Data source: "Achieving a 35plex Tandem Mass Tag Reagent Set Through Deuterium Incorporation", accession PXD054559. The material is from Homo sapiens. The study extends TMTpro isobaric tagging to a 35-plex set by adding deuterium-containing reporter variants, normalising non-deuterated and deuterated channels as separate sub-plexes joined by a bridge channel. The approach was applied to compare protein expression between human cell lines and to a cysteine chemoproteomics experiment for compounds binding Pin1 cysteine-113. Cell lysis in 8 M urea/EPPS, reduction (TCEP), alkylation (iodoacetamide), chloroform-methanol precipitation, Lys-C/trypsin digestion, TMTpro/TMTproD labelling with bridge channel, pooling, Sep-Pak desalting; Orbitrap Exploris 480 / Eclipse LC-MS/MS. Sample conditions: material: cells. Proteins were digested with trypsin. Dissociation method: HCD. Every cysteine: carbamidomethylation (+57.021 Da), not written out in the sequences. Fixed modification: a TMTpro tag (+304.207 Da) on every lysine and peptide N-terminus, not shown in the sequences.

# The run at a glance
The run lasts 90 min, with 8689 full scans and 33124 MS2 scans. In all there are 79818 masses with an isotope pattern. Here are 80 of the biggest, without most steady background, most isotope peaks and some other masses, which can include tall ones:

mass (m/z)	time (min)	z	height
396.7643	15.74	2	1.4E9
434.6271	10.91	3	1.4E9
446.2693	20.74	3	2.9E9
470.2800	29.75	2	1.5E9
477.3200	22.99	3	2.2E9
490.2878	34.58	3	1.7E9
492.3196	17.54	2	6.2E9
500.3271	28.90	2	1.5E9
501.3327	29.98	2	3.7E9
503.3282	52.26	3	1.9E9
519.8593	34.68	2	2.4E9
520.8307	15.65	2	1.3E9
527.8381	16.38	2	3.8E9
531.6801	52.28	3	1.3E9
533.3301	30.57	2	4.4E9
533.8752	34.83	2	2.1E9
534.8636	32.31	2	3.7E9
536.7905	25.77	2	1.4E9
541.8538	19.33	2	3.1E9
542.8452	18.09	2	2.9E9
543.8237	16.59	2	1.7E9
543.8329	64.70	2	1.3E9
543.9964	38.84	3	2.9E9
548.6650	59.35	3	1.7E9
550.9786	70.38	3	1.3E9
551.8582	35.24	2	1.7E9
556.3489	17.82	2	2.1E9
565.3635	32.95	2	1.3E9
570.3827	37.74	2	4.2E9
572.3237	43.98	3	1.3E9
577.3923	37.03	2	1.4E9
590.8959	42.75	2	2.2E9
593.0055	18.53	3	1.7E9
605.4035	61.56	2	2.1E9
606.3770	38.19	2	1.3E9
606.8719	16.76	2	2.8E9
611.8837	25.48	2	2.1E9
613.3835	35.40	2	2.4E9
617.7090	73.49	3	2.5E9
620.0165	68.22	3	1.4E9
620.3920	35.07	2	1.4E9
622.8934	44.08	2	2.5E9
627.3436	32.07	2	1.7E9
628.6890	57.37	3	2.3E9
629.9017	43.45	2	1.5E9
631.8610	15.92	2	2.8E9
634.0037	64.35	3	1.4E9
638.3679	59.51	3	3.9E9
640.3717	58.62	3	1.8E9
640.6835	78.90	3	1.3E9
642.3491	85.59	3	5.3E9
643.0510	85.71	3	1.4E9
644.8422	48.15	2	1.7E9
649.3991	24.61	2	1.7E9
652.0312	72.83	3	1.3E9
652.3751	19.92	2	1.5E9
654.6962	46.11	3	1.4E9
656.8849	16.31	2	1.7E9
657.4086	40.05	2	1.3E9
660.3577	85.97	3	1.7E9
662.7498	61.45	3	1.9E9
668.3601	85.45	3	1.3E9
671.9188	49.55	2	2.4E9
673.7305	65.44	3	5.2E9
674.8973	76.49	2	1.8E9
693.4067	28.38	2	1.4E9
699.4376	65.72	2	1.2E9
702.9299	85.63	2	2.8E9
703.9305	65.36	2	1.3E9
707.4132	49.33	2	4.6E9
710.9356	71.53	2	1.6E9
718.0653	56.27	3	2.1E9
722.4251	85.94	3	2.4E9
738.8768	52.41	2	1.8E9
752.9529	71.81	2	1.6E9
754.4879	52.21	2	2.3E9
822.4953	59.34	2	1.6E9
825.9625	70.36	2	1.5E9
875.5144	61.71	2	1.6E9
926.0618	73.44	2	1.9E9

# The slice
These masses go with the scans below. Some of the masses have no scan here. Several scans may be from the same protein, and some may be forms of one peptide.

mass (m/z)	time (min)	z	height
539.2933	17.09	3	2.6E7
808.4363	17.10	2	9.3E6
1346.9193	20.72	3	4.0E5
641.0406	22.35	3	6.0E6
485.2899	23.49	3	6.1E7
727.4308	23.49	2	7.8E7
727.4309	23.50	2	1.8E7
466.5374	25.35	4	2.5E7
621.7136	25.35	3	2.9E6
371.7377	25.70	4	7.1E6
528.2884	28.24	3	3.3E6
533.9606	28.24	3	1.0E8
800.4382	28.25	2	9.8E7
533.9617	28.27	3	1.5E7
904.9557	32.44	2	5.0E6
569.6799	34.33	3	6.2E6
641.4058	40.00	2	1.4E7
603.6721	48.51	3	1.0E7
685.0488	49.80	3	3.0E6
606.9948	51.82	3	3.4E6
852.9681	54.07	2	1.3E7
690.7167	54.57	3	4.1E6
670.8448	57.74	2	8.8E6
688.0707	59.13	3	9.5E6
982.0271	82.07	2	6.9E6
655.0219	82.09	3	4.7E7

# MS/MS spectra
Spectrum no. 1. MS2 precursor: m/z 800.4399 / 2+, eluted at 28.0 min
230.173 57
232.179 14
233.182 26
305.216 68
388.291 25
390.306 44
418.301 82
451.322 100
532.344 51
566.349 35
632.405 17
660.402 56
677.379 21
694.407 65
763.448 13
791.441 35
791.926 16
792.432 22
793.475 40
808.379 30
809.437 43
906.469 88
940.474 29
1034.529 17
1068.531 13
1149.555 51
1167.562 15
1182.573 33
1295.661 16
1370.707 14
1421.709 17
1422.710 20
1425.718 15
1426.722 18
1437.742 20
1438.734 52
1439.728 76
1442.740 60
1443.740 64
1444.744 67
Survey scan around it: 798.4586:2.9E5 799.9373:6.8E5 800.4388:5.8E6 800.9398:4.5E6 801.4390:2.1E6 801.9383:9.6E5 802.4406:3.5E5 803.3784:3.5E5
Call: LNQMDQDK (confidence 0.99)
Protein: DNA replication licensing factor MCM2 (MCM2, P49736)
Fragment annotation:
305.216 whole tag
390.306 a_1
418.301 b_1
451.322 y_1
532.344 b_2
566.349 y_2
632.405 a_3
660.402 b_3
677.379 y_3-17
694.407 y_3
763.448 a_4
791.441 b_4
791.926 precursor-17^2
792.432 precursor-17^2+i
809.437 y_4
906.469 b_5
940.474 y_5
1034.529 b_6
1068.531 y_6
1149.555 b_7
1182.573 y_7

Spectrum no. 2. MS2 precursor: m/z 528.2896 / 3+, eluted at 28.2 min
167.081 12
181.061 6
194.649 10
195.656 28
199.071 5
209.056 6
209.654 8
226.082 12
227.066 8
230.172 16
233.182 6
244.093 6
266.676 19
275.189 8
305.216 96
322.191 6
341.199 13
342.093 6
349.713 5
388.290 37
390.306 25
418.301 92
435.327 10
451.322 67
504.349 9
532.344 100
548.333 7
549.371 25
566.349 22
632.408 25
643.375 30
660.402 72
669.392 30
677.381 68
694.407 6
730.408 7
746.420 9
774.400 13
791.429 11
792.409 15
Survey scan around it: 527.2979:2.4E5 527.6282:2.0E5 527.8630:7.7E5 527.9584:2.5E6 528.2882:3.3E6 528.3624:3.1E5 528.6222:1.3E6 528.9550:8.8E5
Call: not identified

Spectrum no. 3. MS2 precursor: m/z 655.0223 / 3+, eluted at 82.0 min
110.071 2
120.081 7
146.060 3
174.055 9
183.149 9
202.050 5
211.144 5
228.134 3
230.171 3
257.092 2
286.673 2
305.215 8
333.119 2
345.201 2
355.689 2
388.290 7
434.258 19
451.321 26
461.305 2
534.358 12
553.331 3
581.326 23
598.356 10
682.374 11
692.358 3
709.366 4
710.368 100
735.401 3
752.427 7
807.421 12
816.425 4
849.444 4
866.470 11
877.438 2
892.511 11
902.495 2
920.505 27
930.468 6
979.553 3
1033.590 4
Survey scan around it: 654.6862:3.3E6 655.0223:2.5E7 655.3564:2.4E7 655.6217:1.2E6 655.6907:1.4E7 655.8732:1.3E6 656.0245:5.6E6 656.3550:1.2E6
Call: EFEPLLNW(diox)M(ox)K (confidence 0.90)
Protein: Endoplasmin (HSP90B1, P14625)
Fragment annotation:
120.081 imm F
183.149 int(PL-28)
211.144 int(PL)
228.134 int(LN)
305.215 whole tag
333.119 int(NW(diox))
434.258 b_1
451.321 y_1
534.358 y_2-64
553.331 a_2
581.326 b_2
598.356 y_2
682.374 a_3
692.358 b_3-18
710.368 b_3
752.427 y_3-64
807.421 b_4
816.425 y_3
866.470 y_4-64
892.511 a_5
902.495 b_5-18
920.505 b_5
930.468 y_4
979.553 y_5-64
1033.590 b_6

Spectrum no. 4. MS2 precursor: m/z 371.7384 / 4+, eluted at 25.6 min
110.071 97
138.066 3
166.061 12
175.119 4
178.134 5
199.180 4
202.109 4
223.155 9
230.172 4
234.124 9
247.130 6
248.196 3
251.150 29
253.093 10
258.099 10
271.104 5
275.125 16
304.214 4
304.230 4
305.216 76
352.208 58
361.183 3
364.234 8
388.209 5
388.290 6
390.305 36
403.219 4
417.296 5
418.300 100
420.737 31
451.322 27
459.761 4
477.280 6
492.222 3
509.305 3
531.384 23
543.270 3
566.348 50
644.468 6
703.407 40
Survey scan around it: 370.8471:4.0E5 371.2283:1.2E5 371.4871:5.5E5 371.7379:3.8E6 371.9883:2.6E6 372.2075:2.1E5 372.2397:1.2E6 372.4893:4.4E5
Call: LLLHHDK (confidence 0.99)
Protein: Ras GTPase-activating protein 2 (RASA2, Q15283)
Fragment annotation:
110.071 imm H
223.155 int(LH-28)
247.130 int(HH-28)
251.150 int(LH)
253.093 int(HD)
275.125 int(HH)
305.216 whole tag
352.208 y_3^2
364.234 int(LLH)
388.209 int(LHH)
390.305 a_1
418.300 b_1
420.737 y_4^2
451.322 y_1
477.280 y_5^2
531.384 b_2
566.348 y_2
644.468 b_3
703.407 y_3

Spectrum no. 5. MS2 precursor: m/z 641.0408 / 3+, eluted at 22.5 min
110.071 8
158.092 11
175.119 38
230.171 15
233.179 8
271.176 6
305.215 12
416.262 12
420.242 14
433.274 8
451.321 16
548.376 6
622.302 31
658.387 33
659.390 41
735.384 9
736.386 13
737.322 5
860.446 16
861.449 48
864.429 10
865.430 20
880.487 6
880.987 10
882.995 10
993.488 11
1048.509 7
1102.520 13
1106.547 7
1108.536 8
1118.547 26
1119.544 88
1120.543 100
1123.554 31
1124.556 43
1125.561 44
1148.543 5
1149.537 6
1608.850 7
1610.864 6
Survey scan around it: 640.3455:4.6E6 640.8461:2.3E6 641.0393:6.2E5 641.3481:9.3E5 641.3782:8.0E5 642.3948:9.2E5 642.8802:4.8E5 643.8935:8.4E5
Call: DDSDSTLKK (confidence 0.90)
Protein: Symplekin (SYMPK, Q92797)
Fragment annotation:
305.215 whole tag
420.242 b_1
451.321 y_1
622.302 b_3
737.322 b_4
Another precursor seems to contribute: DSDIEQLR [z=2] - y_1 175.119, y_3 416.262, y_5 658.387, b_4 735.384, y_7 860.446, b_5 864.429

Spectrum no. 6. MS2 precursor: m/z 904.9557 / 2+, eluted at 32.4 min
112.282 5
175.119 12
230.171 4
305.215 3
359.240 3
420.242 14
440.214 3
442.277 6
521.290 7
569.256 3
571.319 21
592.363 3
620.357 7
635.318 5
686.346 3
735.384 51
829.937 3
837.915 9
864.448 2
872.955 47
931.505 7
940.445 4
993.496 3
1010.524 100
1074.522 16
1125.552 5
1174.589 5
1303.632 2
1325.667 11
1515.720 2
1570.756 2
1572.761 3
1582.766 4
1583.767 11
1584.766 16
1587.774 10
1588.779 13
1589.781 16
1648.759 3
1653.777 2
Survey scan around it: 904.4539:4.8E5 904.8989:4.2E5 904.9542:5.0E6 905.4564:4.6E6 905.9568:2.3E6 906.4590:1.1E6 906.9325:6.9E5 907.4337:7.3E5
Call: DTVDPVQDEM(ox)LAR (confidence 0.99)
Protein: DNA replication licensing factor MCM2 (MCM2, P49736)
Fragment annotation:
175.119 y_1
305.215 whole tag
359.240 y_3
420.242 b_1
440.214 int(DPVQ)
442.277 y_4-64
521.290 b_2
569.256 int(PVQDE)
571.319 y_5-64
592.363 a_3
620.357 b_3
635.318 y_5
686.346 y_6-64
735.384 b_4
872.955 precursor-64^2
931.505 b_6
1010.524 y_9-64
1074.522 y_9
1125.552 y_10-64
1174.589 b_8
1303.632 b_9
1325.667 y_12-64

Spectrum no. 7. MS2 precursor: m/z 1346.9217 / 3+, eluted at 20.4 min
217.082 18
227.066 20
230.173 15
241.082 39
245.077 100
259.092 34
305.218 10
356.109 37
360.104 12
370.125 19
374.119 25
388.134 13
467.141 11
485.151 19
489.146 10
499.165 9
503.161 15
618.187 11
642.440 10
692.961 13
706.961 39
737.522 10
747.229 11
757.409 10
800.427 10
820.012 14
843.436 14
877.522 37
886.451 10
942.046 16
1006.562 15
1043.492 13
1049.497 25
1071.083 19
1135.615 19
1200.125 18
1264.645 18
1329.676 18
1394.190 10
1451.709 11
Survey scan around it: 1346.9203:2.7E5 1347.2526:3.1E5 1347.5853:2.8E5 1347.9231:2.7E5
Call: no peptide assigned

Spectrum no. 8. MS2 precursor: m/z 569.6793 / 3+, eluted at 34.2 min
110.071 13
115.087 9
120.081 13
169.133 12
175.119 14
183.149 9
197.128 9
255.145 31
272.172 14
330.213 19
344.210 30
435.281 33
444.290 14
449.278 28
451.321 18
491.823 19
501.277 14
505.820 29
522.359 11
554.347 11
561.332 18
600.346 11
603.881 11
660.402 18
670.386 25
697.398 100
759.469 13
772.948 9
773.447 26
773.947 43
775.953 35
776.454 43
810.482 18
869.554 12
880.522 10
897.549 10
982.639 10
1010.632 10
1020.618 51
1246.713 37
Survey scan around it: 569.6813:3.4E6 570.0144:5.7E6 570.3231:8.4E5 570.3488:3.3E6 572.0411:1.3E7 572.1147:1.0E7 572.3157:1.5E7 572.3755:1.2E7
Call: RPEPIIPVTQPR (confidence 0.99)
Protein: Symplekin (SYMPK, Q92797)
Fragment annotation:
169.133 int(PV-28)
175.119 y_1
197.128 int(PV)
255.145 y_2-17
272.172 y_2
344.210 b_3^2
449.278 b_5^2
501.277 y_4
505.820 b_6^2
554.347 b_7^2
600.346 y_5
603.881 b_8^2
670.386 b_3-17
697.398 y_6
810.482 y_7
869.554 a_5
880.522 b_5-17
897.549 b_5
982.639 a_6
1010.632 b_6
1020.618 y_9
1246.713 y_11

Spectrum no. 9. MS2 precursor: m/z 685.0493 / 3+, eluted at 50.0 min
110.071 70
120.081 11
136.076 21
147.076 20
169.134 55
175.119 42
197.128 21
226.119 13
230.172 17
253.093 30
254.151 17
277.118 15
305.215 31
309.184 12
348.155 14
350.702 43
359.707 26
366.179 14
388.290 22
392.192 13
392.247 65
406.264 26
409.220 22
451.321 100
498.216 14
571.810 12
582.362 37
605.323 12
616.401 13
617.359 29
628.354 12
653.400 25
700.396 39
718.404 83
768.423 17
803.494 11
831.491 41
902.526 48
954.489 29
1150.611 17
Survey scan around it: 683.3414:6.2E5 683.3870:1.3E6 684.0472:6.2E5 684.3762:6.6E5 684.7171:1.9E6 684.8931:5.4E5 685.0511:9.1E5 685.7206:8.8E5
Call: SPQTLAPVGEDAMK isolated at M+1 (confidence 0.99)
Protein: Symplekin (SYMPK, Q92797)
Fragment annotation:
169.134 int(PV-28)
197.128 int(PV)
226.119 int(PQ)
254.151 int(PVG)
305.215 whole tag
392.247 b_1
451.321 y_1
582.362 y_2
617.359 b_3
653.400 y_3
700.396 b_4-18
718.404 b_4
768.423 y_4
803.494 a_5
831.491 b_5
902.526 b_6
954.489 y_6
1150.611 y_8

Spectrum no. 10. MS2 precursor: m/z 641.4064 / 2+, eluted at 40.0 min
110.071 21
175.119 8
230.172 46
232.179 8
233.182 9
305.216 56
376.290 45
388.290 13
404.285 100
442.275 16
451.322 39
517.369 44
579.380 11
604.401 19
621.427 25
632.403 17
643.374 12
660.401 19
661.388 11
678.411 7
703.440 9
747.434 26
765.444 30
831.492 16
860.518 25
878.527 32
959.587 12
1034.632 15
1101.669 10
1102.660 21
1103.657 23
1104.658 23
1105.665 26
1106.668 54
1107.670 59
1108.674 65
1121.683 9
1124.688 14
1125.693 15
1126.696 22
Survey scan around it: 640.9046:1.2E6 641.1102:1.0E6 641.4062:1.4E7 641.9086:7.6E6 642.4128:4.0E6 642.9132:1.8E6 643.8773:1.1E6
Call: VLDAAGK (confidence 0.95)
Protein: Dihydropyrimidinase (DPYS, Q14117)
Fragment annotation:
305.216 whole tag
376.290 a_1
404.285 b_1
451.322 y_1
517.369 b_2
579.380 y_3
604.401 a_3
632.403 y_4-18
703.440 b_4
747.434 y_5-18
765.444 y_5
831.492 b_6
860.518 y_6-18
878.527 y_6

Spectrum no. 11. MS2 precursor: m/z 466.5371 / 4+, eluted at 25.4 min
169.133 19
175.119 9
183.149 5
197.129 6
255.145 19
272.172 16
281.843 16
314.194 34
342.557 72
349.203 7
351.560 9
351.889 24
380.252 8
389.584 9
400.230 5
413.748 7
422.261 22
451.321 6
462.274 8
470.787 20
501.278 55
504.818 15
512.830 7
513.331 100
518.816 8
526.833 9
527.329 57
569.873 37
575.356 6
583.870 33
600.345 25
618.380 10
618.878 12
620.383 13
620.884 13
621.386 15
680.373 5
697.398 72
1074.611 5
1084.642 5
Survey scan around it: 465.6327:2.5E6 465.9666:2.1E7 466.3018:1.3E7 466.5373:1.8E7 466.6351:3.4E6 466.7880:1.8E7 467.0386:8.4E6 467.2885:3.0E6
Relative to scan 8, this peptide measures about 156.10 Da heavier. Shared peaks include scan 8's y_1, y_2, y_4, y_5 and y_6. Shifted by that mass, divided by the ion's charge: scan 8's b_3^2 to 422.261 (b_4^2 here), b_5^2 to 527.329 (b_6^2 here), b_6^2 to 583.870 (b_7^2 here).
Call: RRPEPIIPVTQPR (confidence 0.99)
Protein: Symplekin (SYMPK, Q92797)
Fragment annotation:
169.133 int(PV-28)
175.119 y_1
197.129 int(PV)
255.145 y_2-17
272.172 y_2
281.843 b_4^3
314.194 b_5^3
349.203 y_6^2
351.889 b_6^3
389.584 b_7^3
400.230 y_3
413.748 b_4-17^2
422.261 b_4^2
462.274 precursor-17^4
470.787 b_5^2
501.278 y_4
518.816 b_6-17^2
527.329 b_6^2
575.356 b_7-17^2
583.870 b_7^2
600.345 y_5
680.373 y_6-17
697.398 y_6

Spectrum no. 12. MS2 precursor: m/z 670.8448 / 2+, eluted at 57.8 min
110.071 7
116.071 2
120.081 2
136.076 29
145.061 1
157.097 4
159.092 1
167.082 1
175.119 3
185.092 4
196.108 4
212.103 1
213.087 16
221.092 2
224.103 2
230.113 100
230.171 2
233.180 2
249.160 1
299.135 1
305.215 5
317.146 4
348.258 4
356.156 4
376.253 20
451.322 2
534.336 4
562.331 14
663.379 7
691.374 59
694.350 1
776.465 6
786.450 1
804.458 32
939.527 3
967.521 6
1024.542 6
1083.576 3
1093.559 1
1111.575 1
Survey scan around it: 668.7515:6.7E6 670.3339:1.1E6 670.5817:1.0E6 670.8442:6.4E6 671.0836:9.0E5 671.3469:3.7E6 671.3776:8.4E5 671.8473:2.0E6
Call: AWELYGSPN (confidence 0.99)
Protein: Glutathione synthetase (GSS, P48637)
Fragment annotation:
136.076 imm Y
145.061 int(GS)
157.097 int(SP-28)
159.092 imm W
167.082 int(SP-18)
185.092 int(SP)
212.103 y_2-18
213.087 y_2-17
221.092 int(YG)
230.113 y_2
299.135 y_3-18
305.215 whole tag
317.146 y_3
348.258 a_1
356.156 y_4-18
376.253 b_1
534.336 a_2
562.331 b_2
663.379 a_3
691.374 b_3
776.465 a_4
786.450 b_4-18
804.458 b_4
939.527 a_5
967.521 b_5
1024.542 b_6
1083.576 a_7
1093.559 b_7-18
1111.575 b_7

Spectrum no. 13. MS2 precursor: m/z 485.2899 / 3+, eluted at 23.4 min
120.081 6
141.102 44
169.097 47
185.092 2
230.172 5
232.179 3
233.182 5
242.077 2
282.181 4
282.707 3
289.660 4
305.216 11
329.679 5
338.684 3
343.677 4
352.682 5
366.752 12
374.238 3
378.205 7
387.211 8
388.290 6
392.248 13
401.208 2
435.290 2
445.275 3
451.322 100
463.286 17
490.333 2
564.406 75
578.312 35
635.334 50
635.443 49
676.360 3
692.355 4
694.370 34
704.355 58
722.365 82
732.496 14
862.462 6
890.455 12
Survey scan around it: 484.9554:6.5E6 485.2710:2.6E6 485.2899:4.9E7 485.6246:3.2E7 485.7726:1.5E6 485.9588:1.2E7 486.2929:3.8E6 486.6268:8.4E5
Call: SADGSPALK (confidence 0.99)
Protein: Glutathione synthetase (GSS, P48637)
Fragment annotation:
141.102 int(PA-28)
169.097 int(PA)
185.092 int(SP)
282.181 int(PAL)
282.707 y_2^2
305.216 whole tag
366.752 y_4^2
392.248 b_1
435.290 a_2
445.275 b_2-18
451.322 y_1
463.286 b_2
564.406 y_2
578.312 b_3
635.334 b_4
635.443 y_3
694.370 a_5
704.355 b_5-18
722.365 b_5
732.496 y_4
862.462 a_7
890.455 b_7

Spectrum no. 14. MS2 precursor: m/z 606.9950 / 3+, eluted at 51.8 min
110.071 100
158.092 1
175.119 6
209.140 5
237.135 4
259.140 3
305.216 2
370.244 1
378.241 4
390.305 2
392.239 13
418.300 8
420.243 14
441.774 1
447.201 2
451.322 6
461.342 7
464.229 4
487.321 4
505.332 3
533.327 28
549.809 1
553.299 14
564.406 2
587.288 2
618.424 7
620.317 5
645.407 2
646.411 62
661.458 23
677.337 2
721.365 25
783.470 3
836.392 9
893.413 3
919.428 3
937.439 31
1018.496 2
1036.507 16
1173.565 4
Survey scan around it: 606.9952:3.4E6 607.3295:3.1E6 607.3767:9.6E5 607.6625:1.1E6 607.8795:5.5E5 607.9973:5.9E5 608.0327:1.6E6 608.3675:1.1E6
Call: N(deam)LLHVTDTGVGMTR (confidence 0.99)
Protein: Endoplasmin (HSP90B1, P14625)
Fragment annotation:
110.071 imm H
158.092 y_1-17
175.119 y_1
209.140 int(HV-28)
237.135 int(HV)
259.140 y_2-17
305.216 whole tag
392.239 b_4^2
420.243 b_1
441.774 b_5^2
447.201 y_4-17
464.229 y_4
505.332 a_2
533.327 b_2
549.809 b_7^2
587.288 y_11^2
620.317 y_6
646.411 b_3
721.365 y_7
783.470 b_4
836.392 y_8
919.428 y_9-18
937.439 y_9
1018.496 y_10-18
1036.507 y_10
1173.565 y_11

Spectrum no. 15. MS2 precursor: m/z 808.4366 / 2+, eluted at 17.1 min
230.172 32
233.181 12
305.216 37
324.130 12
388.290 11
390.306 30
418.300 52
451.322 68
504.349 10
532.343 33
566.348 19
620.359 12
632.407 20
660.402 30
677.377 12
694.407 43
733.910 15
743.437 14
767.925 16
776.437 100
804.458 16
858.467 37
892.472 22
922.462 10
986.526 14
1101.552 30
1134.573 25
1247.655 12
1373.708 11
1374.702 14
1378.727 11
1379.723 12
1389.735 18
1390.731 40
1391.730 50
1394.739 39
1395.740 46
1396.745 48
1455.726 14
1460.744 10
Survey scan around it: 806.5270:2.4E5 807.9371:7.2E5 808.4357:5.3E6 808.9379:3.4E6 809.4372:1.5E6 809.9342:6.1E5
Against scan 1, this peptide measures about 15.99 Da heavier. Shared peaks include scan 1's b_1, b_2, b_3, y_1, y_2 and y_3. Shifted by that mass: that scan's b_5 to 922.462.
Call: LNQM(ox)DQDK (confidence 0.99)
Protein: DNA replication licensing factor MCM2 (MCM2, P49736)
Fragment annotation:
305.216 whole tag
390.306 a_1
418.300 b_1
451.322 y_1
504.349 a_2
532.343 b_2
566.348 y_2
632.407 a_3
660.402 b_3
677.377 y_3-17
694.407 y_3
743.437 b_4-64
776.437 precursor-64^2
858.467 b_5-64
892.472 y_5-64
922.462 b_5
986.526 b_6-64
1101.552 b_7-64
1134.573 y_7-64

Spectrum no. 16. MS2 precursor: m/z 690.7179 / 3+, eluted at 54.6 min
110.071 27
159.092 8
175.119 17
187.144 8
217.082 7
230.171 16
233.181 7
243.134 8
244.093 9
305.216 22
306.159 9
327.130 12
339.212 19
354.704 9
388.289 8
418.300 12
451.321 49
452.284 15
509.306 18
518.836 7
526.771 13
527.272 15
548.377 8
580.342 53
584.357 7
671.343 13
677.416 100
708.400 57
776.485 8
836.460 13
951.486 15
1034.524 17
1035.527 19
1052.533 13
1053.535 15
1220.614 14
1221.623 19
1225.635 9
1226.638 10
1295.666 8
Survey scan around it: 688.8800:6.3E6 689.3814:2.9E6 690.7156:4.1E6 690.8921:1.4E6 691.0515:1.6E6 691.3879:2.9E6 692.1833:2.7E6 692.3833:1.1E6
Call: FGAQQDTIEVPEK (confidence 0.99)
Protein: DNA replication licensing factor MCM2 (MCM2, P49736)
Fragment annotation:
217.082 int(DT)
243.134 int(IE)
244.093 int(QD)
305.216 whole tag
339.212 y_3^2
451.321 y_1
452.284 b_1
509.306 b_2
580.342 b_3
677.416 y_3
708.400 b_4
776.485 y_4
836.460 b_5
951.486 b_6
1034.524 b_7-18
1035.527 b_7-18+i
1052.533 b_7
1053.535 b_7+i

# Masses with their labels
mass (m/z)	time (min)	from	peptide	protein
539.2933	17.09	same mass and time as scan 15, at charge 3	LNQM(ox)DQDK	MCM2
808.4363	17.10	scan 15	LNQM(ox)DQDK	MCM2
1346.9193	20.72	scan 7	not assigned	-
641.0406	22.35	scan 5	DDSDSTLKK	SYMPK
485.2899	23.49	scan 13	SADGSPALK	GSS
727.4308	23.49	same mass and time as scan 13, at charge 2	SADGSPALK	GSS
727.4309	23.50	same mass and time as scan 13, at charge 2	SADGSPALK	GSS
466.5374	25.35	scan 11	RRPEPIIPVTQPR	SYMPK
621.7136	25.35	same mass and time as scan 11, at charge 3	RRPEPIIPVTQPR	SYMPK
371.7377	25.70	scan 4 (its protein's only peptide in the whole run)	LLLHHDK	RASA2 (rests on one peptide)
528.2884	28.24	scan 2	not assigned	-
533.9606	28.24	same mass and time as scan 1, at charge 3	LNQMDQDK	MCM2
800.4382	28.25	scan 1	LNQMDQDK	MCM2
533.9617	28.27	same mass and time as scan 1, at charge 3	LNQMDQDK	MCM2
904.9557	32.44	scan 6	DTVDPVQDEM(ox)LAR	MCM2
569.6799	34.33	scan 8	RPEPIIPVTQPR	SYMPK
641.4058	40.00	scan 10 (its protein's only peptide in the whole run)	VLDAAGK	DPYS (rests on one peptide)
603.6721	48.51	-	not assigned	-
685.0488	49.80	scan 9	SPQTLAPVGEDAMK isolated at M+1	SYMPK
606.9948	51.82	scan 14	N(deam)LLHVTDTGVGMTR	HSP90B1
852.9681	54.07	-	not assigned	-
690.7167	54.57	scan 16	FGAQQDTIEVPEK	MCM2
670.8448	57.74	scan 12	AWELYGSPN	GSS
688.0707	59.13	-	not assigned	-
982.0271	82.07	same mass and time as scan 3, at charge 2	EFEPLLNW(diox)M(ox)K	HSP90B1
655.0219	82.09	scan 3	EFEPLLNW(diox)M(ox)K	HSP90B1

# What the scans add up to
- Scans 1, 6, 15 and 16: 3 peptides of DNA replication licensing factor MCM2 (MCM2, P49736). These scans cover residues 665-677, 735-742 and 851-863 of its 904 residues.
- Scans 3 and 14: 2 peptides of Endoplasmin (HSP90B1, P14625). These scans cover residues 143-156 and 614-623 of its 803 residues.
- Scans 5, 8, 9 and 11: 4 peptides of Symplekin (SYMPK, Q92797). These scans cover residues 351-359, 521-533 and 1243-1256 of its 1274 residues.
- Scans 12 and 13: 2 peptides of Glutathione synthetase (GSS, P48637). These scans cover residues 133-141 and 195-203 of its 474 residues.